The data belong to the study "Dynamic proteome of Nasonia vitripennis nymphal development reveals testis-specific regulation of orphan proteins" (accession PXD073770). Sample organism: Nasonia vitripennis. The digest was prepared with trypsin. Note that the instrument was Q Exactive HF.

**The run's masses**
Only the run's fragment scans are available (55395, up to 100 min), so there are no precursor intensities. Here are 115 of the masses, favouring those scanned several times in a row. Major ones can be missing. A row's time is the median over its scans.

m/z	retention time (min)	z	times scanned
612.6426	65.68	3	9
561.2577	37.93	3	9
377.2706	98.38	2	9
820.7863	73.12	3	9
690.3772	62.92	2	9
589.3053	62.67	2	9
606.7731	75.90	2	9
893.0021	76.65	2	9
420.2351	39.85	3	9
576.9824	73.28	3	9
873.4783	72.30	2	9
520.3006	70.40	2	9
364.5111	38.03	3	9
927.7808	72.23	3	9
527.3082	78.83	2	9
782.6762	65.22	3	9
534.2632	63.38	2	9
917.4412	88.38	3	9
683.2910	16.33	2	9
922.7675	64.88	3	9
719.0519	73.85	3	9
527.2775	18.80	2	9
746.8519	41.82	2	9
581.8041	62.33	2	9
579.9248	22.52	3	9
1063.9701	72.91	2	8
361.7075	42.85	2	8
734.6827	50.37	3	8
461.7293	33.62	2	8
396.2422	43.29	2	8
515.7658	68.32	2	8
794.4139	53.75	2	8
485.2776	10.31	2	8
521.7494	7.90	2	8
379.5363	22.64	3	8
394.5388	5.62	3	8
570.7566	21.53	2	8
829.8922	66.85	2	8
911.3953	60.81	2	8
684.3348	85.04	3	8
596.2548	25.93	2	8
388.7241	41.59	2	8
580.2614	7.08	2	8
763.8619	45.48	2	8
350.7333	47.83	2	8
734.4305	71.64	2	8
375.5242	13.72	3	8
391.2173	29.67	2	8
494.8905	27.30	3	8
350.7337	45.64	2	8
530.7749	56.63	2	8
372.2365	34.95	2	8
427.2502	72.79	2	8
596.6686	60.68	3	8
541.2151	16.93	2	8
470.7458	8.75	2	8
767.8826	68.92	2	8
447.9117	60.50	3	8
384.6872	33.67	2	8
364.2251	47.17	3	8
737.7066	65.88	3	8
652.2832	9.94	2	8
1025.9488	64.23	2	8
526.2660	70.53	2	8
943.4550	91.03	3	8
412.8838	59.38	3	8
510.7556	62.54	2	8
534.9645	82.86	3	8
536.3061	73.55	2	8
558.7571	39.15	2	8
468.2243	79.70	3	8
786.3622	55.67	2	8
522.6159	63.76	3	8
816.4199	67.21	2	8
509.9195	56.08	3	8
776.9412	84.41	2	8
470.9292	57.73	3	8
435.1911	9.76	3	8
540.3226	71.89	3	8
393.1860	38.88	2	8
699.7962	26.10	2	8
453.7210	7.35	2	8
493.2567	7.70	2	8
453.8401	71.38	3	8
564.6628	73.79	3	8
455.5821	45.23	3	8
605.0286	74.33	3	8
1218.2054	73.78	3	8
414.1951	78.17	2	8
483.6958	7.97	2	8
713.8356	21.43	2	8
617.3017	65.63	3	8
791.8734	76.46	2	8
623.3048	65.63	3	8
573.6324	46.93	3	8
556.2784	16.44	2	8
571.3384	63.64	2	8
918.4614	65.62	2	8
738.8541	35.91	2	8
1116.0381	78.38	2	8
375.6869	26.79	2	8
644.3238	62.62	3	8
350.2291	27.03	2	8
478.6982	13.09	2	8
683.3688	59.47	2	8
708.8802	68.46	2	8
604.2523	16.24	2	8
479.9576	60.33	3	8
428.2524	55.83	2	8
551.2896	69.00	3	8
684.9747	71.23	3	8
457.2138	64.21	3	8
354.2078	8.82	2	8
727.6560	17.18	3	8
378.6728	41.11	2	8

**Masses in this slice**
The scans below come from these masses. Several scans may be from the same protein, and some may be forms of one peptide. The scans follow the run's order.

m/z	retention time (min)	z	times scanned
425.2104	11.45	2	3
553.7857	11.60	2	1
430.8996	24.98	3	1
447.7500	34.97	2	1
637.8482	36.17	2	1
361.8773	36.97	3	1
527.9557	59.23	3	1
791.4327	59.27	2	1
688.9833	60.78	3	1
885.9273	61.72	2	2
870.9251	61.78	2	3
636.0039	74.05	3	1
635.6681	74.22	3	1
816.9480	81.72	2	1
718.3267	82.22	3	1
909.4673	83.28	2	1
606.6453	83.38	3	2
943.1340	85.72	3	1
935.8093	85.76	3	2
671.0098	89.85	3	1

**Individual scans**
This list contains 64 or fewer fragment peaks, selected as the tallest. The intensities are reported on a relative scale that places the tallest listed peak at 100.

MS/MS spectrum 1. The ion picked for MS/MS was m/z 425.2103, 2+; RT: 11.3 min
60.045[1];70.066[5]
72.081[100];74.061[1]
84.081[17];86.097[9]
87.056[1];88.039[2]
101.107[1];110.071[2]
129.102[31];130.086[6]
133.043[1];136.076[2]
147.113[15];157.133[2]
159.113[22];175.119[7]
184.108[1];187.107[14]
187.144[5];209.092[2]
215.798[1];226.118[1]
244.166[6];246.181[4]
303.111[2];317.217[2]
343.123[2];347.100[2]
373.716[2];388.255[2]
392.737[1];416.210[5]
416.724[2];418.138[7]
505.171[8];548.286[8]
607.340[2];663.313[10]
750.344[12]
Leading candidate: VSDC[+57.0215]AAVK (confidence 0.99)
Fragment annotation:
60.045[1] imm S;70.066[5] none
72.081[100] imm V;74.061[1] none
84.081[17] imm K-NH3;86.097[9] none
87.056[1] none;88.039[2] imm D
101.107[1] imm K;110.071[2] none
129.102[31] y1-H2O;130.086[6] y1-NH3
133.043[1] imm C(cam);136.076[2] none
147.113[15] y1;157.133[2] none
159.113[22] a2;175.119[7] none
184.108[1] none;187.107[14] b2
187.144[5] none;209.092[2] none
215.798[1] none;226.118[1] none
244.166[6] none;246.181[4] y2
303.111[2] int C[+57.0215]AA;317.217[2] y3
343.123[2] none;347.100[2] int DC[+57.0215]A
373.716[2] none;388.255[2] y4
392.737[1] none;416.210[5] none
416.724[2] none;418.138[7] int DC[+57.0215]AA
505.171[8] none;548.286[8] y5
607.340[2] none;663.313[10] y6
750.344[12] y7

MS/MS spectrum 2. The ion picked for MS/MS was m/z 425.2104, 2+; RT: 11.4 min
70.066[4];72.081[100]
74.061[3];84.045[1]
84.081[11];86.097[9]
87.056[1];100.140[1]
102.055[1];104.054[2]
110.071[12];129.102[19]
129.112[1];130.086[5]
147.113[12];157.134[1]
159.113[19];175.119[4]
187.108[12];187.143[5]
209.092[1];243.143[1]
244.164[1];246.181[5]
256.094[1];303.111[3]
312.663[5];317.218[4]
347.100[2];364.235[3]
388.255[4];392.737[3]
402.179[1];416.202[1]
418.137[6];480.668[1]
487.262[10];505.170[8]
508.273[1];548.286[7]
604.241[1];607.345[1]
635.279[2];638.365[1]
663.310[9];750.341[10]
The same precursor as scan 1 and at about the same time. Shared peaks include scan 1's b2, y1, y2, y3, y4, y5, y6 and y7.
Leading candidate: VSDC[+57.0215]AAVK (confidence 0.99)
Fragment annotation:
70.066[4] none;72.081[100] imm V
74.061[3] none;84.045[1] none
84.081[11] imm K-NH3;86.097[9] none
87.056[1] none;100.140[1] none
102.055[1] none;104.054[2] none
110.071[12] none;129.102[19] y1-H2O
129.112[1] none;130.086[5] y1-NH3
147.113[12] y1;157.134[1] none
159.113[19] a2;175.119[4] none
187.108[12] b2;187.143[5] none
209.092[1] none;243.143[1] none
244.164[1] none;246.181[5] y2
256.094[1] none;303.111[3] int C[+57.0215]AA
312.663[5] none;317.218[4] y3
347.100[2] int DC[+57.0215]A;364.235[3] none
388.255[4] y4;392.737[3] none
402.179[1] int C[+57.0215]AAV;416.202[1] p-H2O^2
418.137[6] int DC[+57.0215]AA;480.668[1] none
487.262[10] none;505.170[8] none
508.273[1] none;548.286[7] y5
604.241[1] b6;607.345[1] none
635.279[2] none;638.365[1] none
663.310[9] y6;750.341[10] y7

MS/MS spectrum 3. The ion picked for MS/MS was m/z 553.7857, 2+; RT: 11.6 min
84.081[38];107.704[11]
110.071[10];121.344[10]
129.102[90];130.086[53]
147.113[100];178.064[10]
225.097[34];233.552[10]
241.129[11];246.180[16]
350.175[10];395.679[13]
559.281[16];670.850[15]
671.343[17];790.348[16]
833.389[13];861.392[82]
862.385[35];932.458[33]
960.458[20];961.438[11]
Compared with scan 2, the neutral mass is about 257.15 Da heavier. Recurring here: that scan's y1 and y2. Moved by the same mass: that scan's b6 to 861.392 (b8 here).
Leading candidate: TRVSDC[+57.0215]AAVK (confidence 0.90)
Fragment annotation:
84.081[38] imm K-NH3;107.704[11] none
110.071[10] none;121.344[10] none
129.102[90] y1-H2O;130.086[53] y1-NH3
147.113[100] y1;178.064[10] none
225.097[34] none;233.552[10] none
241.129[11] b2-NH3;246.180[16] y2
350.175[10] none;395.679[13] b7^2
559.281[16] b5;670.850[15] none
671.343[17] none;790.348[16] b7
833.389[13] a8;861.392[82] b8
862.385[35] none;932.458[33] a9
960.458[20] b9;961.438[11] none

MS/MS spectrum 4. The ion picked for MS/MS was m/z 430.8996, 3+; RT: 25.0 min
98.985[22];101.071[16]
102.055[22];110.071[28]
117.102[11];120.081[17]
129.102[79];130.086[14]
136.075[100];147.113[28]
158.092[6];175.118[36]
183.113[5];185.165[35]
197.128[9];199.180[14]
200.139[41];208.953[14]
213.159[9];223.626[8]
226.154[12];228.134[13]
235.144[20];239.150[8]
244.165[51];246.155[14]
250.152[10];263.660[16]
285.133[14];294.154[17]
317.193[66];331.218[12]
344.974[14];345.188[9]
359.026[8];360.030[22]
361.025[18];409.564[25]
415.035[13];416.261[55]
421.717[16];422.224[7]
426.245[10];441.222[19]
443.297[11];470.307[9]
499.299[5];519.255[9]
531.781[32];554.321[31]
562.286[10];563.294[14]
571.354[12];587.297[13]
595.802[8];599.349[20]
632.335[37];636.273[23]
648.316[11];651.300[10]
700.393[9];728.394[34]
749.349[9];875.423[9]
Leading candidate: VRLTEEM[+15.9949]VAAR (confidence 0.99)
Fragment annotation:
98.985[22] none;101.071[16] none
102.055[22] imm E;110.071[28] none
117.102[11] none;120.081[17] b2-NH3^2
129.102[79] none;130.086[14] none
136.075[100] none;147.113[28] none
158.092[6] y1-NH3;175.118[36] y1
183.113[5] none;185.165[35] none
197.128[9] none;199.180[14] none
200.139[41] none;208.953[14] none
213.159[9] none;223.626[8] none
226.154[12] none;228.134[13] none
235.144[20] none;239.150[8] b2-NH3
244.165[51] none;246.155[14] y2
250.152[10] none;263.660[16] none
285.133[14] none;294.154[17] none
317.193[66] y3;331.218[12] none
344.974[14] none;345.188[9] none
359.026[8] none;360.030[22] none
361.025[18] none;409.564[25] p-CH4SO^3
415.035[13] none;416.261[55] y4
421.717[16] none;422.224[7] none
426.245[10] none;441.222[19] none
443.297[11] none;470.307[9] b4
499.299[5] y5-CH4SO;519.255[9] none
531.781[32] none;554.321[31] none
562.286[10] none;563.294[14] y5
571.354[12] a5;587.297[13] none
595.802[8] none;599.349[20] b5
632.335[37] none;636.273[23] none
648.316[11] none;651.300[10] none
700.393[9] a6;728.394[34] b6
749.349[9] none;875.423[9] b7

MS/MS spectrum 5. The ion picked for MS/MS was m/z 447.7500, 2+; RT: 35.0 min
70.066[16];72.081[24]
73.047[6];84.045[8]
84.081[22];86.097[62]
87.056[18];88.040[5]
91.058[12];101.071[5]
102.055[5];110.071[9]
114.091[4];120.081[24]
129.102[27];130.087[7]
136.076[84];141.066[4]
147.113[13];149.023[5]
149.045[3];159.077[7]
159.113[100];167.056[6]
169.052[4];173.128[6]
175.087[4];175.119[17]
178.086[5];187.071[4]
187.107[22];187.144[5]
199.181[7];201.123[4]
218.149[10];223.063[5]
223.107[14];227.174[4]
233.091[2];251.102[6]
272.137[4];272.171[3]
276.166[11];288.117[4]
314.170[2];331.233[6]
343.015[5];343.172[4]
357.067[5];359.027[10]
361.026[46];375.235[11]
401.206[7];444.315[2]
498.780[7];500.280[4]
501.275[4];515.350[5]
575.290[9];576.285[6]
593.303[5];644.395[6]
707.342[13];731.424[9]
Leading candidate: YSEALLAK (confidence 0.99)
Fragment annotation:
70.066[16] none;72.081[24] none
73.047[6] none;84.045[8] imm E-H2O
84.081[22] imm K-NH3;86.097[62] imm L/I
87.056[18] none;88.040[5] none
91.058[12] none;101.071[5] none
102.055[5] imm E;110.071[9] none
114.091[4] none;120.081[24] none
129.102[27] y1-H2O;130.087[7] y1-NH3
136.076[84] imm Y;141.066[4] none
147.113[13] y1;149.023[5] none
149.045[3] none;159.077[7] none
159.113[100] none;167.056[6] none
169.052[4] none;173.128[6] none
175.087[4] none;175.119[17] none
178.086[5] none;187.071[4] none
187.107[22] none;187.144[5] none
199.181[7] none;201.123[4] y2-NH3
218.149[10] y2;223.063[5] none
223.107[14] a2;227.174[4] none
233.091[2] b2-H2O;251.102[6] b2
272.137[4] none;272.171[3] none
276.166[11] none;288.117[4] int SEA
314.170[2] int EAL;331.233[6] y3
343.015[5] none;343.172[4] none
357.067[5] none;359.027[10] none
361.026[46] none;375.235[11] none
401.206[7] none;444.315[2] y4
498.780[7] none;500.280[4] none
501.275[4] none;515.350[5] y5
575.290[9] none;576.285[6] none
593.303[5] none;644.395[6] y6
707.342[13] none;731.424[9] y7

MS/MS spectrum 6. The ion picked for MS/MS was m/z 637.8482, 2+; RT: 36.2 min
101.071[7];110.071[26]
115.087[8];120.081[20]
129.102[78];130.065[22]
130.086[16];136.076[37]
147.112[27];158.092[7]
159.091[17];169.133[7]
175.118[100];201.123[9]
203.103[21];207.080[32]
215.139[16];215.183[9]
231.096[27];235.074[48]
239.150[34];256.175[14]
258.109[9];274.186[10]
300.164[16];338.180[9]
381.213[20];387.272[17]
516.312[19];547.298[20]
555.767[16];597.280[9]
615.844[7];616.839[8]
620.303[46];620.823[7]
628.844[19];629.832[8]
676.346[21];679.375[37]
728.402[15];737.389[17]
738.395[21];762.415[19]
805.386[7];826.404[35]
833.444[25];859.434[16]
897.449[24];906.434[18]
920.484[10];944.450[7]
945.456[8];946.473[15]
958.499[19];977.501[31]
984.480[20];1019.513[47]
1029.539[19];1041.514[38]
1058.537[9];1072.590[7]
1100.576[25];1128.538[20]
Compared with scan 4, the neutral mass is about 16.00 Da lighter. Shared peaks include scan 4's b6 and y1. Shifted by that mass: scan 4's b7 to 859.434, y5 to 547.298.
Leading candidate: VRLTEEMVAAR (confidence 0.99)
Fragment annotation:
101.071[7] none;110.071[26] none
115.087[8] none;120.081[20] none
129.102[78] none;130.065[22] none
130.086[16] none;136.076[37] none
147.112[27] none;158.092[7] y1-NH3
159.091[17] none;169.133[7] none
175.118[100] y1;201.123[9] none
203.103[21] none;207.080[32] none
215.139[16] none;215.183[9] none
231.096[27] none;235.074[48] none
239.150[34] b2-NH3;256.175[14] b2
258.109[9] none;274.186[10] none
300.164[16] y3-NH3;338.180[9] none
381.213[20] none;387.272[17] none
516.312[19] none;547.298[20] y5
555.767[16] none;597.280[9] none
615.844[7] none;616.839[8] none
620.303[46] none;620.823[7] none
628.844[19] p-H2O^2;629.832[8] none
676.346[21] y6;679.375[37] none
728.402[15] b6;737.389[17] none
738.395[21] none;762.415[19] none
805.386[7] y7;826.404[35] none
833.444[25] none;859.434[16] b7
897.449[24] none;906.434[18] y8
920.484[10] none;944.450[7] none
945.456[8] none;946.473[15] none
958.499[19] b8;977.501[31] none
984.480[20] none;1019.513[47] y9
1029.539[19] b9;1041.514[38] none
1058.537[9] none;1072.590[7] none
1100.576[25] b10;1128.538[20] none
Likely co-fragmented peptide: M[+15.9949]SGSAM[+15.9949]YELVR, charge 2, m/z 638.29; its peaks: 235.074 (b2) | 274.186 (y2) | 387.272 (y3) | 516.312 (y4) | 679.375 (y5) | 897.449 (y7) | 984.480 (y8) | 1128.538 (y10)

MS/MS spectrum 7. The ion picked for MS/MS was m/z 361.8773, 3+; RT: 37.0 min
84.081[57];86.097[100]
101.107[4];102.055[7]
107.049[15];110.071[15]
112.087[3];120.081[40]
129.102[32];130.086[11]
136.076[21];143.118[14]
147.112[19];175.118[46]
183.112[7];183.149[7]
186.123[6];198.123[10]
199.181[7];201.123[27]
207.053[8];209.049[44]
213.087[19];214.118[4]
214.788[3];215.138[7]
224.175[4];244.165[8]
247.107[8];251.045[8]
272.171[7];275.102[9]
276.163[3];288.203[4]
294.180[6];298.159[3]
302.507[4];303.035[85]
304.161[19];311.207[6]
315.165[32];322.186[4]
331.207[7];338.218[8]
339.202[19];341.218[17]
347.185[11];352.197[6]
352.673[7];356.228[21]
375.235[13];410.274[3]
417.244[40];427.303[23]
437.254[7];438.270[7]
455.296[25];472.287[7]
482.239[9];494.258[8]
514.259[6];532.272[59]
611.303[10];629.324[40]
Leading candidate: KINVPDLER (confidence 0.99)
Fragment annotation:
84.081[57] imm K-NH3;86.097[100] imm L/I
101.107[4] a1;102.055[7] imm E
107.049[15] none;110.071[15] none
112.087[3] imm R-NH3;120.081[40] none
129.102[32] none;130.086[11] none
136.076[21] none;143.118[14] none
147.112[19] none;175.118[46] y1
183.112[7] none;183.149[7] none
186.123[6] int NV-CO;198.123[10] none
199.181[7] none;201.123[27] none
207.053[8] none;209.049[44] none
213.087[19] int PD;214.118[4] int NV
214.788[3] none;215.138[7] none
224.175[4] b2-H2O;244.165[8] none
247.107[8] none;251.045[8] none
272.171[7] none;275.102[9] none
276.163[3] none;288.203[4] none
294.180[6] none;298.159[3] none
302.507[4] none;303.035[85] none
304.161[19] y2;311.207[6] none
315.165[32] y5^2;322.186[4] none
331.207[7] none;338.218[8] b3-H2O
339.202[19] b3-NH3;341.218[17] none
347.185[11] none;352.197[6] none
352.673[7] none;356.228[21] b3
375.235[13] none;410.274[3] none
417.244[40] y3;427.303[23] a4
437.254[7] none;438.270[7] b4-NH3
455.296[25] b4;472.287[7] none
482.239[9] none;494.258[8] none
514.259[6] y4-H2O;532.272[59] y4
611.303[10] none;629.324[40] y5

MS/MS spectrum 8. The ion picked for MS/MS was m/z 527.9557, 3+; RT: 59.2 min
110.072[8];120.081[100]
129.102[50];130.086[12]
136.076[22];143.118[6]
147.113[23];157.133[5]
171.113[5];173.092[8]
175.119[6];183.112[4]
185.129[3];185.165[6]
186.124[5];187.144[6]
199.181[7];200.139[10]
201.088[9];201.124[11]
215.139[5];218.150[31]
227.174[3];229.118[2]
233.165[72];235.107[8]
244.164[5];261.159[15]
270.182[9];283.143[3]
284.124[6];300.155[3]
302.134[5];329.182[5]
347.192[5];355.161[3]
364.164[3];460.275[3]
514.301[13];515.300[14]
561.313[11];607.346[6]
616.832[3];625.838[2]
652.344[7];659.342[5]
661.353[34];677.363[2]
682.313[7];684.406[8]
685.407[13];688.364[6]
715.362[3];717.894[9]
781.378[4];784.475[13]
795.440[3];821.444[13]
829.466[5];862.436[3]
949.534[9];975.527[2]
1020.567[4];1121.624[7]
Leading candidate: FIAETAKDVFIEAK (confidence 0.99)
Fragment annotation:
110.072[8] none;120.081[100] imm F
129.102[50] y1-H2O;130.086[12] y1-NH3
136.076[22] none;143.118[6] none
147.113[23] y1;157.133[5] int IA-CO
171.113[5] none;173.092[8] int TA
175.119[6] none;183.112[4] none
185.129[3] int IA;185.165[6] none
186.124[5] none;187.144[6] none
199.181[7] none;200.139[10] y2-H2O
201.088[9] int AE;201.124[11] y2-NH3
215.139[5] none;218.150[31] y2
227.174[3] none;229.118[2] none
233.165[72] a2;235.107[8] none
244.164[5] none;261.159[15] b2
270.182[9] none;283.143[3] none
284.124[6] int AET-H2O;300.155[3] none
302.134[5] int AET;329.182[5] y3-H2O
347.192[5] y3;355.161[3] none
364.164[3] none;460.275[3] y4
514.301[13] none;515.300[14] none
561.313[11] y10^2;607.346[6] y5
616.832[3] y11-H2O^2;625.838[2] y11^2
652.344[7] y12-H2O^2;659.342[5] none
661.353[34] y12^2;677.363[2] none
682.313[7] none;684.406[8] none
685.407[13] none;688.364[6] none
715.362[3] none;717.894[9] y13^2
781.378[4] none;784.475[13] none
795.440[3] none;821.444[13] y7
829.466[5] none;862.436[3] none
949.534[9] y8;975.527[2] none
1020.567[4] y9;1121.624[7] y10

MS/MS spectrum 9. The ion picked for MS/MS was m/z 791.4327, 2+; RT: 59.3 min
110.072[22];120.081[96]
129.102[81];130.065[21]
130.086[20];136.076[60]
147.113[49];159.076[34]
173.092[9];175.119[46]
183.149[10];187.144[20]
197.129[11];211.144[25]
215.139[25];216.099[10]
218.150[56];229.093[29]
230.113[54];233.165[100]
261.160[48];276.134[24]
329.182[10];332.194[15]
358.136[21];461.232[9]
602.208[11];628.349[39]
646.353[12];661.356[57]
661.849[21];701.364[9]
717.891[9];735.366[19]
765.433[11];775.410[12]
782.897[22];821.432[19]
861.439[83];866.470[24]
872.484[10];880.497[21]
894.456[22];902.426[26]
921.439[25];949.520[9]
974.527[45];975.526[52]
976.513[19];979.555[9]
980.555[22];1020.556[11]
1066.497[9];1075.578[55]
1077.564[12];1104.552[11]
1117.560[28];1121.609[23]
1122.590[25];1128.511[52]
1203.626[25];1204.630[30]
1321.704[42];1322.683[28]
Same neutral mass as scan 8, in a different charge state and at about the same time. The peaks in common include scan 8's y1, y2, y7, y8, y9, y10, y12^2 and y13^2.
Leading candidate: FIAETAKDVFIEAK (confidence 0.99)
Fragment annotation:
110.072[22] none;120.081[96] imm F
129.102[81] y1-H2O;130.065[21] none
130.086[20] y1-NH3;136.076[60] none
147.113[49] y1;159.076[34] none
173.092[9] none;175.119[46] none
183.149[10] none;187.144[20] none
197.129[11] none;211.144[25] none
215.139[25] none;216.099[10] none
218.150[56] y2;229.093[29] none
230.113[54] none;233.165[100] a2
261.160[48] b2;276.134[24] none
329.182[10] y3-H2O;332.194[15] b3
358.136[21] none;461.232[9] b4
602.208[11] none;628.349[39] none
646.353[12] none;661.356[57] y12^2
661.849[21] none;701.364[9] none
717.891[9] y13^2;735.366[19] none
765.433[11] none;775.410[12] none
782.897[22] none;821.432[19] y7
861.439[83] none;866.470[24] none
872.484[10] none;880.497[21] none
894.456[22] none;902.426[26] none
921.439[25] none;949.520[9] y8
974.527[45] none;975.526[52] b9
976.513[19] none;979.555[9] none
980.555[22] none;1020.556[11] y9
1066.497[9] none;1075.578[55] none
1077.564[12] none;1104.552[11] b10-H2O
1117.560[28] none;1121.609[23] y10
1122.590[25] b10;1128.511[52] none
1203.626[25] none;1204.630[30] none
1321.704[42] y12;1322.683[28] none

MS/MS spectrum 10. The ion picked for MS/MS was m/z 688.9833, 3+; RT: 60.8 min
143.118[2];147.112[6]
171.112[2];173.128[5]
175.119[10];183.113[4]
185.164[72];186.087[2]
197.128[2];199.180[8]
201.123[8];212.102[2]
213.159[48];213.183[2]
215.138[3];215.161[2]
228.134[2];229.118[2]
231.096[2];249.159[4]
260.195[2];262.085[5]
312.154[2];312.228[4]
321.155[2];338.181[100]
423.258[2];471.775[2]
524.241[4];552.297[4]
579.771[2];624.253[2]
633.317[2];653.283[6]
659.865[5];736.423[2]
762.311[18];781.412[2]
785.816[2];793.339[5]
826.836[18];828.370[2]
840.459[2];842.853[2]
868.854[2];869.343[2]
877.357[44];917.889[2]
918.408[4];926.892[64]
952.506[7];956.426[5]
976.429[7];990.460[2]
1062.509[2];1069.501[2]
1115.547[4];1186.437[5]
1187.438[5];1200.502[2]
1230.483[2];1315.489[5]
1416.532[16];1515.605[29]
Leading candidate: LVVTEFEC[+57.0215]YRDEADYR (confidence 0.99)
Fragment annotation:
143.118[2] none;147.112[6] none
171.112[2] none;173.128[5] int VT-CO
175.119[10] y1;183.113[4] int VT-H2O
185.164[72] a2;186.087[2] none
197.128[2] none;199.180[8] none
201.123[8] int VT;212.102[2] none
213.159[48] b2;213.183[2] none
215.138[3] none;215.161[2] none
228.134[2] none;229.118[2] none
231.096[2] int TE;249.159[4] none
260.195[2] none;262.085[5] none
312.154[2] none;312.228[4] b3
321.155[2] y2-NH3;338.181[100] y2
423.258[2] none;471.775[2] none
524.241[4] y4;552.297[4] none
579.771[2] none;624.253[2] y9^2
633.317[2] none;653.283[6] y5
659.865[5] none;736.423[2] none
762.311[18] y11^2;781.412[2] none
785.816[2] none;793.339[5] none
826.836[18] y12^2;828.370[2] none
840.459[2] none;842.853[2] none
868.854[2] y13-NH3^2;869.343[2] none
877.357[44] y13^2;917.889[2] y14-H2O^2
918.408[4] none;926.892[64] y14^2
952.506[7] none;956.426[5] none
976.429[7] y15^2;990.460[2] none
1062.509[2] none;1069.501[2] none
1115.547[4] none;1186.437[5] none
1187.438[5] none;1200.502[2] none
1230.483[2] y9-NH3;1315.489[5] none
1416.532[16] none;1515.605[29] none

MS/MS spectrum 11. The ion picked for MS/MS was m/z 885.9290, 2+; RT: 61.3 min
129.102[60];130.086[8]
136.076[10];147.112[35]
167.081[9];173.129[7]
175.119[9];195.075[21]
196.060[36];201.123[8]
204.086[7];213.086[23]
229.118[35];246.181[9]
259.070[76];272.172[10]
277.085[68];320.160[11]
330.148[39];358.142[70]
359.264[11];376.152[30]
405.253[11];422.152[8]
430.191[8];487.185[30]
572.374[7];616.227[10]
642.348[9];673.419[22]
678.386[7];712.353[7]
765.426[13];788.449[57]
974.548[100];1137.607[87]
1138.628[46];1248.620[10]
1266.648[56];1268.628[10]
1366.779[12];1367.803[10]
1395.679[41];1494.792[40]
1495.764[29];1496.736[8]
Leading candidate: EM[+15.9949]VEEYSVDTNVLVK (confidence 0.99)
Fragment annotation:
129.102[60] y1-H2O;130.086[8] y1-NH3
136.076[10] imm Y;147.112[35] y1
167.081[9] none;173.129[7] none
175.119[9] none;195.075[21] none
196.060[36] none;201.123[8] int VE-CO
204.086[7] none;213.086[23] b2-CH4SO
229.118[35] int VE;246.181[9] y2
259.070[76] b2-H2O;272.172[10] none
277.085[68] b2;320.160[11] none
330.148[39] none;358.142[70] b3-H2O
359.264[11] y3;376.152[30] b3
405.253[11] none;422.152[8] int EEY
430.191[8] int VDTN;487.185[30] b4-H2O
572.374[7] y5;616.227[10] b5-H2O
642.348[9] none;673.419[22] y6
678.386[7] none;712.353[7] none
765.426[13] none;788.449[57] y7
974.548[100] y9;1137.607[87] y10
1138.628[46] none;1248.620[10] none
1266.648[56] y11;1268.628[10] none
1366.779[12] none;1367.803[10] none
1395.679[41] none;1494.792[40] none
1495.764[29] none;1496.736[8] none

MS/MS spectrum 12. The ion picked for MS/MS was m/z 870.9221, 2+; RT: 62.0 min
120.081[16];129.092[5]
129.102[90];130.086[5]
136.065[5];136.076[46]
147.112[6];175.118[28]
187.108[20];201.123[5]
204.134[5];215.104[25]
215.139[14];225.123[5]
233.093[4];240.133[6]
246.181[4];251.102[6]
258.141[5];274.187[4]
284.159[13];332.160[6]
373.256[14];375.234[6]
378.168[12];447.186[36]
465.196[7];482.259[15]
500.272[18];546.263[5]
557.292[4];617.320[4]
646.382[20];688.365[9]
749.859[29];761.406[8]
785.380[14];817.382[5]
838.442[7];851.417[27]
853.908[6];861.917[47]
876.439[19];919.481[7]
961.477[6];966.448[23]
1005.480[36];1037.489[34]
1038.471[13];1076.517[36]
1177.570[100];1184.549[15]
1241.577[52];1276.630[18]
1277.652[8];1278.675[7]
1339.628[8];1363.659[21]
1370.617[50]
Leading candidate: DVYSVTAEDDGTITVR (confidence 0.99)
Fragment annotation:
120.081[16] none;129.092[5] none
129.102[90] none;130.086[5] none
136.065[5] none;136.076[46] imm Y
147.112[6] none;175.118[28] y1
187.108[20] a2;201.123[5] int VT
204.134[5] none;215.104[25] b2
215.139[14] int TI;225.123[5] none
233.093[4] int YS-H2O;240.133[6] none
246.181[4] none;251.102[6] int YS
258.141[5] none;274.187[4] y2
284.159[13] none;332.160[6] none
373.256[14] none;375.234[6] y3
378.168[12] b3;447.186[36] b4-H2O
465.196[7] b4;482.259[15] none
500.272[18] none;546.263[5] none
557.292[4] none;617.320[4] none
646.382[20] y6;688.365[9] none
749.859[29] none;761.406[8] y7
785.380[14] none;817.382[5] none
838.442[7] none;851.417[27] none
853.908[6] none;861.917[47] p-H2O^2
876.439[19] y8;919.481[7] none
961.477[6] none;966.448[23] none
1005.480[36] y9;1037.489[34] none
1038.471[13] none;1076.517[36] y10
1177.570[100] y11;1184.549[15] none
1241.577[52] none;1276.630[18] y12
1277.652[8] none;1278.675[7] none
1339.628[8] none;1363.659[21] y13
1370.617[50] none
Likely co-fragmented peptide: ELKEGFADYAEDVVR, charge 2, m/z 870.93; its peaks: 373.256 (y3) | 500.272 (b4) | 557.292 (b5) | 617.320 (y5) | 851.417 (y7) | 966.448 (y8) | 1037.489 (y9) | 1184.549 (y10) | 1241.577 (y11) | 1370.617 (y12)

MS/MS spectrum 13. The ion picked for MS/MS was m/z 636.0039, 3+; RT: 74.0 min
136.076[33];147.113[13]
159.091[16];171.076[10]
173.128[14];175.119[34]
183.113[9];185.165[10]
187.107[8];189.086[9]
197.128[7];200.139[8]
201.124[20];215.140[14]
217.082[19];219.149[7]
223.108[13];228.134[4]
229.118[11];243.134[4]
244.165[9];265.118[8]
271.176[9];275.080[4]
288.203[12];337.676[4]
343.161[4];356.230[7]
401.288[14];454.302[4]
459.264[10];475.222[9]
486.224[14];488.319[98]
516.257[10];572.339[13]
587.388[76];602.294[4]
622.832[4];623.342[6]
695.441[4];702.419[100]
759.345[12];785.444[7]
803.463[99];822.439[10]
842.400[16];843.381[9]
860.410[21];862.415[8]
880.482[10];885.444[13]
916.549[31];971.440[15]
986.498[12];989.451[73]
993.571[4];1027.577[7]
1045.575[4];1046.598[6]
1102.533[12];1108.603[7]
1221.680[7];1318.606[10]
Leading candidate: KLNC[+57.0215]WGTELTDVSILR selected as M+1 (confidence 0.99)
Fragment annotation:
136.076[33] none;147.113[13] none
159.091[16] imm W;171.076[10] none
173.128[14] int SI-CO;175.119[34] y1
183.113[9] int SI-H2O;185.165[10] none
187.107[8] int VS;189.086[9] int TD-CO
197.128[7] int LT-H2O;200.139[8] int LN-CO
201.124[20] int SI;215.140[14] int LT
217.082[19] int TD;219.149[7] none
223.108[13] none;228.134[4] int LN
229.118[11] none;243.134[4] int EL
244.165[9] none;265.118[8] none
271.176[9] y2-NH3;275.080[4] int NC[+57.0215]
288.203[12] y2;337.676[4] none
343.161[4] b5-NH3^2;356.230[7] b3
401.288[14] y3;454.302[4] none
459.264[10] none;475.222[9] none
486.224[14] b8-H2O^2;488.319[98] y4
516.257[10] b4;572.339[13] none
587.388[76] y5;602.294[4] b10^2
622.832[4] none;623.342[6] none
695.441[4] none;702.419[100] y6
759.345[12] none;785.444[7] y7-H2O
803.463[99] y7;822.439[10] none
842.400[16] b7-H2O;843.381[9] b7-NH3
860.410[21] b7;862.415[8] none
880.482[10] none;885.444[13] none
916.549[31] y8;971.440[15] b8-H2O
986.498[12] none;989.451[73] b8
993.571[4] none;1027.577[7] y9-H2O
1045.575[4] none;1046.598[6] none
1102.533[12] b9;1108.603[7] none
1221.680[7] none;1318.606[10] b11

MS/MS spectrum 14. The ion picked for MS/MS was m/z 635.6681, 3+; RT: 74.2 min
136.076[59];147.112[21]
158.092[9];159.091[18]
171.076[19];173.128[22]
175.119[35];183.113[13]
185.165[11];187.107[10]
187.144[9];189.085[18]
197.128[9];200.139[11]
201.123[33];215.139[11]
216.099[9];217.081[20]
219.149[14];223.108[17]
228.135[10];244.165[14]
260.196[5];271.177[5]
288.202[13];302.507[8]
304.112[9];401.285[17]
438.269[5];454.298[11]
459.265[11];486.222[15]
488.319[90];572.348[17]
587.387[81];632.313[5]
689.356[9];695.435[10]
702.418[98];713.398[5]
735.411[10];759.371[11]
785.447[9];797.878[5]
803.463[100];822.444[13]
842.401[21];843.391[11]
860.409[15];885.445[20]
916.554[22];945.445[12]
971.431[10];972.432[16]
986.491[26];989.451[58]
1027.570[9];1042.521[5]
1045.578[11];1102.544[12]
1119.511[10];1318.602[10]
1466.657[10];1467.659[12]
Leading candidate: KLNC[+57.0215]WGTELTDVSILR (confidence 0.99)
Fragment annotation:
136.076[59] none;147.112[21] none
158.092[9] y1-NH3;159.091[18] imm W
171.076[19] none;173.128[22] int SI-CO
175.119[35] y1;183.113[13] int SI-H2O
185.165[11] none;187.107[10] int VS
187.144[9] int LT-CO;189.085[18] int TD-CO
197.128[9] int LT-H2O;200.139[11] int LN-CO
201.123[33] int SI;215.139[11] int LT
216.099[9] none;217.081[20] int TD
219.149[14] none;223.108[17] none
228.135[10] int LN;244.165[14] none
260.196[5] none;271.177[5] y2-NH3
288.202[13] y2;302.507[8] none
304.112[9] none;401.285[17] y3
438.269[5] none;454.298[11] none
459.265[11] none;486.222[15] b8-H2O^2
488.319[90] y4;572.348[17] none
587.387[81] y5;632.313[5] none
689.356[9] none;695.435[10] none
702.418[98] y6;713.398[5] none
735.411[10] none;759.371[11] b6
785.447[9] y7-H2O;797.878[5] none
803.463[100] y7;822.444[13] none
842.401[21] b7-H2O;843.391[11] b7-NH3
860.409[15] b7;885.445[20] none
916.554[22] y8;945.445[12] none
971.431[10] b8-H2O;972.432[16] b8-NH3
986.491[26] none;989.451[58] b8
1027.570[9] y9-H2O;1042.521[5] none
1045.578[11] y9;1102.544[12] b9
1119.511[10] none;1318.602[10] b11
1466.657[10] none;1467.659[12] none

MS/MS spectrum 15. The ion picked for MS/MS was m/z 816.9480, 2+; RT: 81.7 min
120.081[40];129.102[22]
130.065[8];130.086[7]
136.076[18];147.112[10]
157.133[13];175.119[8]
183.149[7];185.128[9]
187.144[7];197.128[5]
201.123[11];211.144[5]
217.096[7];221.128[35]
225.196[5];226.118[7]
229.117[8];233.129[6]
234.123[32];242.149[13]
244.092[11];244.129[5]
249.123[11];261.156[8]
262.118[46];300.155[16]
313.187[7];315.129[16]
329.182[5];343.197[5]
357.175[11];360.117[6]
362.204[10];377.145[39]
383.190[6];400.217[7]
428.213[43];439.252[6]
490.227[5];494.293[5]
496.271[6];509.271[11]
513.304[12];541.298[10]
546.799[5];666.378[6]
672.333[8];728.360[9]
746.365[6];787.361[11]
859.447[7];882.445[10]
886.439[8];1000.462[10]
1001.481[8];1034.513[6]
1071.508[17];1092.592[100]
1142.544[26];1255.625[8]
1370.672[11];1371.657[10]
Leading candidate: ALDAGIPLTDATFLSK (confidence 0.99)
Fragment annotation:
120.081[40] imm F;129.102[22] y1-H2O
130.065[8] none;130.086[7] y1-NH3
136.076[18] none;147.112[10] y1
157.133[13] a2;175.119[8] none
183.149[7] none;185.128[9] b2
187.144[7] none;197.128[5] none
201.123[11] none;211.144[5] none
217.096[7] none;221.128[35] none
225.196[5] none;226.118[7] none
229.117[8] none;233.129[6] none
234.123[32] none;242.149[13] int AGI
244.092[11] int DAG;244.129[5] none
249.123[11] none;261.156[8] none
262.118[46] none;300.155[16] b3
313.187[7] none;315.129[16] none
329.182[5] none;343.197[5] none
357.175[11] int LDAG;360.117[6] none
362.204[10] int TFL;377.145[39] none
383.190[6] none;400.217[7] a5
428.213[43] b5;439.252[6] none
490.227[5] none;494.293[5] y4
496.271[6] none;509.271[11] none
513.304[12] a6;541.298[10] b6
546.799[5] y10^2;666.378[6] y6
672.333[8] none;728.360[9] none
746.365[6] none;787.361[11] none
859.447[7] none;882.445[10] y8
886.439[8] none;1000.462[10] none
1001.481[8] none;1034.513[6] none
1071.508[17] none;1092.592[100] y10
1142.544[26] none;1255.625[8] none
1370.672[11] none;1371.657[10] none

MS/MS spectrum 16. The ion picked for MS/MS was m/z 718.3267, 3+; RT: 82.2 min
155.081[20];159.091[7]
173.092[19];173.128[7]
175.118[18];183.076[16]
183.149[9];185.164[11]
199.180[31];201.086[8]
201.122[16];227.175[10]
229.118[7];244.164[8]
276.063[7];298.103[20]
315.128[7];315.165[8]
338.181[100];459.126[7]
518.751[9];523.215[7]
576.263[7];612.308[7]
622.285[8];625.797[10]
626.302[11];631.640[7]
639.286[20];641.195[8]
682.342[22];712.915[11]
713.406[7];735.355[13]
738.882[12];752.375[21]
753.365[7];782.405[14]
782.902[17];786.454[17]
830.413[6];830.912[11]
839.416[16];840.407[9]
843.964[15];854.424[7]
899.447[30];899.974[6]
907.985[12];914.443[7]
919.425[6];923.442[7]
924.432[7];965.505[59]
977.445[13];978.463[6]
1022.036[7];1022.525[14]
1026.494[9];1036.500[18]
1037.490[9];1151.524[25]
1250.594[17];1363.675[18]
Leading candidate: EADC[+57.0215]NSILVDHFLWDYR (confidence 0.90)
Fragment annotation:
155.081[20] none;159.091[7] imm W
173.092[19] a2;173.128[7] int SI-CO
175.118[18] y1;183.076[16] b2-H2O
183.149[9] none;185.164[11] none
199.180[31] int IL-CO;201.086[8] b2
201.122[16] int SI;227.175[10] int IL
229.118[7] none;244.164[8] none
276.063[7] int DC[+57.0215];298.103[20] b3-H2O
315.128[7] none;315.165[8] int NSI
338.181[100] y2;459.126[7] none
518.751[9] y7^2;523.215[7] none
576.263[7] y8^2;612.308[7] none
622.285[8] none;625.797[10] y9^2
626.302[11] y9^2 isotope;631.640[7] none
639.286[20] y4;641.195[8] none
682.342[22] y10^2;712.915[11] none
713.406[7] none;735.355[13] none
738.882[12] y11^2;752.375[21] y5
753.365[7] none;782.405[14] y12^2
782.902[17] y12^2 isotope;786.454[17] none
830.413[6] y13-H2O^2;830.912[11] y13-NH3^2
839.416[16] y13^2;840.407[9] none
843.964[15] none;854.424[7] none
899.447[30] y6;899.974[6] none
907.985[12] none;914.443[7] none
919.425[6] y14^2;923.442[7] none
924.432[7] none;965.505[59] none
977.445[13] none;978.463[6] none
1022.036[7] none;1022.525[14] none
1026.494[9] none;1036.500[18] y7
1037.490[9] none;1151.524[25] y8
1250.594[17] y9;1363.675[18] y10

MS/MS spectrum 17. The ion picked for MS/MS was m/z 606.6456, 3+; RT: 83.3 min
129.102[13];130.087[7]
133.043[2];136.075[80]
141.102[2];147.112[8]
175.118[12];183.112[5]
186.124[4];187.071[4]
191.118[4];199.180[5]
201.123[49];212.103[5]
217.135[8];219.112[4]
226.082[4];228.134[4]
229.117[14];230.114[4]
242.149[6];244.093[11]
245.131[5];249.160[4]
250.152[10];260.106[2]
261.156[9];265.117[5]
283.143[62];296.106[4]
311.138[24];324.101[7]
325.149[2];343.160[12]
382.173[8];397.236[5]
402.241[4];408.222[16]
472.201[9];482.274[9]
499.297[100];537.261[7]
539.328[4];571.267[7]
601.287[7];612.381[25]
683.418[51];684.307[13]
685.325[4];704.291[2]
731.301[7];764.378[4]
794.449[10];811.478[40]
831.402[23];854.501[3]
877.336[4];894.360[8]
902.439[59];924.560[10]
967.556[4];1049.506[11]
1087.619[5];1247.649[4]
Leading candidate: DLNEVC[+57.0215]YLQALPNLR (confidence 0.99)
Fragment annotation:
129.102[13] none;130.087[7] none
133.043[2] imm C(cam);136.075[80] imm Y
141.102[2] none;147.112[8] none
175.118[12] y1;183.112[5] none
186.124[4] none;187.071[4] none
191.118[4] none;199.180[5] none
201.123[49] a2;212.103[5] int PN
217.135[8] none;219.112[4] none
226.082[4] int NE-H2O;228.134[4] int LN
229.117[14] b2;230.114[4] none
242.149[6] int LQ;244.093[11] int NE
245.131[5] none;249.160[4] none
250.152[10] y4^2;260.106[2] int VC[+57.0215]
261.156[9] none;265.117[5] none
283.143[62] none;296.106[4] int C[+57.0215]Y-CO
311.138[24] none;324.101[7] int C[+57.0215]Y
325.149[2] b3-H2O;343.160[12] b3
382.173[8] none;397.236[5] none
402.241[4] y3;408.222[16] none
472.201[9] b4;482.274[9] y4-NH3
499.297[100] y4;537.261[7] none
539.328[4] none;571.267[7] b5
601.287[7] none;612.381[25] y5
683.418[51] y6;684.307[13] none
685.325[4] none;704.291[2] none
731.301[7] b6;764.378[4] none
794.449[10] y7-NH3;811.478[40] y7
831.402[23] none;854.501[3] none
877.336[4] b7-NH3;894.360[8] b7
902.439[59] none;924.560[10] y8
967.556[4] none;1049.506[11] none
1087.619[5] y9;1247.649[4] y10

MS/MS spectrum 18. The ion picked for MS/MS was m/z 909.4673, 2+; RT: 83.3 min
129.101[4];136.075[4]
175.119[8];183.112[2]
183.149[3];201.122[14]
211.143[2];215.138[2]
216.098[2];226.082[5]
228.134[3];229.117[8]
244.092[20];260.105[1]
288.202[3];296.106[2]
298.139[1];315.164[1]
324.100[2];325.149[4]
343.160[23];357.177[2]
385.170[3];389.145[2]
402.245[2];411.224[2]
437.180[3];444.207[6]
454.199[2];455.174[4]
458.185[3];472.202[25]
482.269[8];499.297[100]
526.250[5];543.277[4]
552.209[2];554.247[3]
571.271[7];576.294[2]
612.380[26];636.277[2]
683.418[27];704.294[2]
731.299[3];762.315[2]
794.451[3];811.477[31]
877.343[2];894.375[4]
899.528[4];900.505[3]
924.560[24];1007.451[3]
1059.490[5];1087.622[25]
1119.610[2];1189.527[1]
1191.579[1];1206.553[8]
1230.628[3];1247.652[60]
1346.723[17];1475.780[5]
Same neutral mass as scan 17, in a different charge state and at about the same time. The peaks in common include that scan's y3, y4, y5, y6, y7, y8, y9 and y10.
Leading candidate: DLNEVC[+57.0215]YLQALPNLR (confidence 0.99)
Fragment annotation:
129.101[4] none;136.075[4] imm Y
175.119[8] y1;183.112[2] none
183.149[3] int LP-CO;201.122[14] a2
211.143[2] int LP;215.138[2] none
216.098[2] int NE-CO;226.082[5] int NE-H2O
228.134[3] int LN;229.117[8] b2
244.092[20] int NE;260.105[1] int VC[+57.0215]
288.202[3] y2;296.106[2] int C[+57.0215]Y-CO
298.139[1] none;315.164[1] a3
324.100[2] int C[+57.0215]Y;325.149[4] b3-H2O
343.160[23] b3;357.177[2] int LNE
385.170[3] none;389.145[2] int EVC[+57.0215]
402.245[2] y3;411.224[2] none
437.180[3] none;444.207[6] a4
454.199[2] none;455.174[4] b4-NH3
458.185[3] none;472.202[25] b4
482.269[8] y4-NH3;499.297[100] y4
526.250[5] none;543.277[4] a5
552.209[2] int EVC[+57.0215]Y;554.247[3] b5-NH3
571.271[7] b5;576.294[2] none
612.380[26] y5;636.277[2] none
683.418[27] y6;704.294[2] none
731.299[3] b6;762.315[2] none
794.451[3] y7-NH3;811.477[31] y7
877.343[2] b7-NH3;894.375[4] none
899.528[4] none;900.505[3] none
924.560[24] y8;1007.451[3] b8
1059.490[5] none;1087.622[25] y9
1119.610[2] none;1189.527[1] b10-NH3
1191.579[1] none;1206.553[8] b10
1230.628[3] y10-NH3;1247.652[60] y10
1346.723[17] y11;1475.780[5] none

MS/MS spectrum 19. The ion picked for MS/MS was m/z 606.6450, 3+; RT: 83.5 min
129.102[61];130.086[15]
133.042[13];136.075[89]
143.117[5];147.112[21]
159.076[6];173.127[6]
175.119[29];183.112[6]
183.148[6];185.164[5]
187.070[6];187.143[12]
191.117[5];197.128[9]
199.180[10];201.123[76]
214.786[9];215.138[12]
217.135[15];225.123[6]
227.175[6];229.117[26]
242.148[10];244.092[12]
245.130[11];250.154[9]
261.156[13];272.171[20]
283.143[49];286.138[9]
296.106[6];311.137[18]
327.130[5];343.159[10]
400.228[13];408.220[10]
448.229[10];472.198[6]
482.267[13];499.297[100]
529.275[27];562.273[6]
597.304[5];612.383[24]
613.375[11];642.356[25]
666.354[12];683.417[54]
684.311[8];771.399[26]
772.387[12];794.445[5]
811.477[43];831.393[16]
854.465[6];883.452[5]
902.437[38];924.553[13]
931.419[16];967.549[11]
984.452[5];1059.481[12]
Same precursor as scan 17 and at about the same time. Shared peaks include scan 17's b4, y1, y4, y4^2, y5, y6, y7 and y8.
Leading candidate: DLNEVC[+57.0215]YLQALPNLR (confidence 0.99)
Fragment annotation:
129.102[61] none;130.086[15] none
133.042[13] imm C(cam);136.075[89] imm Y
143.117[5] none;147.112[21] none
159.076[6] none;173.127[6] none
175.119[29] y1;183.112[6] none
183.148[6] none;185.164[5] none
187.070[6] none;187.143[12] none
191.117[5] none;197.128[9] none
199.180[10] none;201.123[76] a2
214.786[9] none;215.138[12] none
217.135[15] none;225.123[6] none
227.175[6] none;229.117[26] b2
242.148[10] int LQ;244.092[12] int NE
245.130[11] none;250.154[9] y4^2
261.156[13] none;272.171[20] none
283.143[49] none;286.138[9] none
296.106[6] none;311.137[18] none
327.130[5] none;343.159[10] b3
400.228[13] none;408.220[10] none
448.229[10] none;472.198[6] b4
482.267[13] y4-NH3;499.297[100] y4
529.275[27] none;562.273[6] none
597.304[5] none;612.383[24] y5
613.375[11] none;642.356[25] none
666.354[12] none;683.417[54] y6
684.311[8] none;771.399[26] none
772.387[12] none;794.445[5] y7-NH3
811.477[43] y7;831.393[16] none
854.465[6] none;883.452[5] none
902.437[38] none;924.553[13] y8
931.419[16] none;967.549[11] none
984.452[5] none;1059.481[12] none

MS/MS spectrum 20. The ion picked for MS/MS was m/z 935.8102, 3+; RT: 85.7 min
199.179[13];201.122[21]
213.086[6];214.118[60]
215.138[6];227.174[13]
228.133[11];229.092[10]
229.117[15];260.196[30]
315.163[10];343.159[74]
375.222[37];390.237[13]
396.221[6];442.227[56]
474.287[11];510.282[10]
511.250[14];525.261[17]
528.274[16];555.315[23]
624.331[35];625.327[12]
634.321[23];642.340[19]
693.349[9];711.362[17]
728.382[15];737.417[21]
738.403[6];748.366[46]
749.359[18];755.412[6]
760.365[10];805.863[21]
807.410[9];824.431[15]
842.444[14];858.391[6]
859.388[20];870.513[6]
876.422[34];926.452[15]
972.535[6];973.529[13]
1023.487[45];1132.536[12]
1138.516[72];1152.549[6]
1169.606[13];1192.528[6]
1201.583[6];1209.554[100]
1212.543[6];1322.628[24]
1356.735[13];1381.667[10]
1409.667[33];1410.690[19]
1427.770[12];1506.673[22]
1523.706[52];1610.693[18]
Leading candidate: NVEVLSLSVNNINSLADFQNC[+57.0215]VDLK (confidence 0.99)
Fragment annotation:
199.179[13] none;201.122[21] int LS
213.086[6] none;214.118[60] b2
215.138[6] none;227.174[13] none
228.133[11] int NI;229.092[10] int NN
229.117[15] int VE;260.196[30] y2
315.163[10] a3;343.159[74] b3
375.222[37] y3;390.237[13] none
396.221[6] none;442.227[56] b4
474.287[11] y4;510.282[10] none
511.250[14] none;525.261[17] none
528.274[16] none;555.315[23] b5
624.331[35] b6-H2O;625.327[12] none
634.321[23] y5;642.340[19] b6
693.349[9] none;711.362[17] none
728.382[15] none;737.417[21] b7-H2O
738.403[6] b7-NH3;748.366[46] y6
749.359[18] none;755.412[6] none
760.365[10] none;805.863[21] none
807.410[9] none;824.431[15] none
842.444[14] none;858.391[6] none
859.388[20] y7-NH3;870.513[6] none
876.422[34] y7;926.452[15] none
972.535[6] none;973.529[13] none
1023.487[45] y8;1132.536[12] none
1138.516[72] y9;1152.549[6] none
1169.606[13] b11;1192.528[6] y10-NH3
1201.583[6] none;1209.554[100] y10
1212.543[6] none;1322.628[24] y11
1356.735[13] none;1381.667[10] none
1409.667[33] y12;1410.690[19] none
1427.770[12] none;1506.673[22] y13-NH3
1523.706[52] y13;1610.693[18] none

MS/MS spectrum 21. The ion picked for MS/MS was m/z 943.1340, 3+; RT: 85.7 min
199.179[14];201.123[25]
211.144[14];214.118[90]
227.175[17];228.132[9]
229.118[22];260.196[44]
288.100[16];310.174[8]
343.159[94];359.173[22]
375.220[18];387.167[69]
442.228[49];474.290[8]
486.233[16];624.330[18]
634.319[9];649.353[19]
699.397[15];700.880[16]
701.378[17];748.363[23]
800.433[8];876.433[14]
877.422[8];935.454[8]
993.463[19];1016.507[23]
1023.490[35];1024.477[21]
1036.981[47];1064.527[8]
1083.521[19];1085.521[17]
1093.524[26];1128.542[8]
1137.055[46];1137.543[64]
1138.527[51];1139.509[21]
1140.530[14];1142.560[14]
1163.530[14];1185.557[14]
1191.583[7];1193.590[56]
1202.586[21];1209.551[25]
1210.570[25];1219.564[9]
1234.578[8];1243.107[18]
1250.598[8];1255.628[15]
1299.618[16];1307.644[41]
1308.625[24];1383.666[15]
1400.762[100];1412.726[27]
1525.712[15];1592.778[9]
Leading candidate: no reliable match

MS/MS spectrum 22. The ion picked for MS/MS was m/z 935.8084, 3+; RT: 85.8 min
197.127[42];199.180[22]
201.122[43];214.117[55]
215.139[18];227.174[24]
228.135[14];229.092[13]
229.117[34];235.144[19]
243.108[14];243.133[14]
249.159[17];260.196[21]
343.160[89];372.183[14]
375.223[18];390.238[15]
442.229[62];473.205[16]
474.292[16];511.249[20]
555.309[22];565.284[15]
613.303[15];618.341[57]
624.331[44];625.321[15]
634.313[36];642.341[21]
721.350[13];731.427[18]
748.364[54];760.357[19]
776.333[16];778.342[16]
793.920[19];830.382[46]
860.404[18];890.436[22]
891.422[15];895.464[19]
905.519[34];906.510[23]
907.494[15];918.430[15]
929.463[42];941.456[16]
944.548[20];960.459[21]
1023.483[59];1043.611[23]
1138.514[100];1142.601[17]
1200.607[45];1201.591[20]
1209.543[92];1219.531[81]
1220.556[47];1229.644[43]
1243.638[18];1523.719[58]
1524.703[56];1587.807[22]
Same precursor as scan 20 and at about the same time. The peaks in common include that scan's y3, y4, y5, y6, y8, y9, y10 and y13.
Leading candidate: NVEVLSLSVNNINSLADFQNC[+57.0215]VDLK (confidence 0.99)
Fragment annotation:
197.127[42] none;199.180[22] none
201.122[43] none;214.117[55] b2
215.139[18] none;227.174[24] none
228.135[14] none;229.092[13] none
229.117[34] none;235.144[19] none
243.108[14] none;243.133[14] none
249.159[17] none;260.196[21] y2
343.160[89] b3;372.183[14] none
375.223[18] y3;390.238[15] none
442.229[62] b4;473.205[16] none
474.292[16] y4;511.249[20] none
555.309[22] b5;565.284[15] none
613.303[15] none;618.341[57] none
624.331[44] b6-H2O;625.321[15] b6-NH3
634.313[36] y5;642.341[21] b6
721.350[13] none;731.427[18] none
748.364[54] y6;760.357[19] none
776.333[16] none;778.342[16] none
793.920[19] none;830.382[46] none
860.404[18] none;890.436[22] none
891.422[15] none;895.464[19] none
905.519[34] none;906.510[23] none
907.494[15] none;918.430[15] none
929.463[42] none;941.456[16] none
944.548[20] none;960.459[21] none
1023.483[59] y8;1043.611[23] none
1138.514[100] y9;1142.601[17] none
1200.607[45] none;1201.591[20] none
1209.543[92] y10;1219.531[81] none
1220.556[47] none;1229.644[43] none
1243.638[18] none;1523.719[58] y13
1524.703[56] none;1587.807[22] none

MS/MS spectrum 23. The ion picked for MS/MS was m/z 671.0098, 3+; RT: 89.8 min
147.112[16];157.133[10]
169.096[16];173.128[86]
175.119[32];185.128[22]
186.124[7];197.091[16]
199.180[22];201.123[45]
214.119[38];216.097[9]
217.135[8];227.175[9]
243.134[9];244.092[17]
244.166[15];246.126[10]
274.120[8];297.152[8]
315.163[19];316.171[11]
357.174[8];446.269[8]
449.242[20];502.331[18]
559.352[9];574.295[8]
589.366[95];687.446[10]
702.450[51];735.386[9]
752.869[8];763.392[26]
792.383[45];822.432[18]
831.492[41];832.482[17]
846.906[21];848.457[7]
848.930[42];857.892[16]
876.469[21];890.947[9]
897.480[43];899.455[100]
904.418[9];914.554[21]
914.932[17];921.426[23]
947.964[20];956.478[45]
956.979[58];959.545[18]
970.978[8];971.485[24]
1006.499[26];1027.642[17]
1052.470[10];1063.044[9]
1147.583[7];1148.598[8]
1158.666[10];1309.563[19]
Leading candidate: unidentified

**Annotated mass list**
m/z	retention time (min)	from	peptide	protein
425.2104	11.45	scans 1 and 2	VSDC[+57.0215]AAVK	Protein tilB homolog (A0A7M7LJ51)
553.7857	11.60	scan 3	TRVSDC[+57.0215]AAVK	Protein tilB homolog (A0A7M7LJ51)
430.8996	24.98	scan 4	VRLTEEM[+15.9949]VAAR	Protein tilB homolog (A0A7M7LJ51)
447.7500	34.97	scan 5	YSEALLAK	Queuosine 5'-phosphate N-glycosylase/hydrolase (A0A7M7TAE3)
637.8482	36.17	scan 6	VRLTEEMVAAR	Protein tilB homolog (A0A7M7LJ51)
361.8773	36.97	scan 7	KINVPDLER	Protein DPCD (A0A7M7TEQ9)
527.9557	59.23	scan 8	FIAETAKDVFIEAK	Queuosine 5'-phosphate N-glycosylase/hydrolase (A0A7M7TAE3)
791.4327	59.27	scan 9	FIAETAKDVFIEAK	Queuosine 5'-phosphate N-glycosylase/hydrolase (A0A7M7TAE3)
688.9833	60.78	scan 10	LVVTEFEC[+57.0215]YRDEADYR	Queuosine 5'-phosphate N-glycosylase/hydrolase (A0A7M7TAE3)
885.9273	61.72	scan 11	EM[+15.9949]VEEYSVDTNVLVK	Protein DPCD (A0A7M7TEQ9)
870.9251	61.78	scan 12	DVYSVTAEDDGTITVR	Protein DPCD (A0A7M7TEQ9)
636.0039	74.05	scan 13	KLNC[+57.0215]WGTELTDVSILR selected as M+1	Protein tilB homolog (A0A7M7LJ51)
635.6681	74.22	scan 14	KLNC[+57.0215]WGTELTDVSILR	Protein tilB homolog (A0A7M7LJ51)
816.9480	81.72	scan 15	ALDAGIPLTDATFLSK	Queuosine 5'-phosphate N-glycosylase/hydrolase (A0A7M7TAE3)
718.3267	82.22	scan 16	EADC[+57.0215]NSILVDHFLWDYR	Queuosine 5'-phosphate N-glycosylase/hydrolase (A0A7M7TAE3)
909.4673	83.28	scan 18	DLNEVC[+57.0215]YLQALPNLR	Protein tilB homolog (A0A7M7LJ51)
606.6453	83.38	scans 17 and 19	DLNEVC[+57.0215]YLQALPNLR	Protein tilB homolog (A0A7M7LJ51)
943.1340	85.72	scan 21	unknown	-
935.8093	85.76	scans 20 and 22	NVEVLSLSVNNINSLADFQNC[+57.0215]VDLK	Protein tilB homolog (A0A7M7LJ51)
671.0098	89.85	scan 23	unknown	-

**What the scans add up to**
- Scans 1, 2, 3, 4, 6, 13, 14, 17, 18, 19, 20 and 22: 6 peptides of Protein tilB homolog (100118264, A0A7M7LJ51). These scans cover residues 2-38, 42-66 and 77-91 of its 389 residues.
- Scans 5, 8, 9, 10, 15 and 16: 5 peptides of Queuosine 5'-phosphate N-glycosylase/hydrolase (A0A7M7TAE3). These scans cover residues 15-28, 107-122, 183-198, 253-260 and 326-342 of its 362 residues.
- Scans 7, 11 and 12: 3 peptides of Protein DPCD (A0A7M7TEQ9). These scans cover residues 36-50, 106-121 and 130-138 of its 194 residues.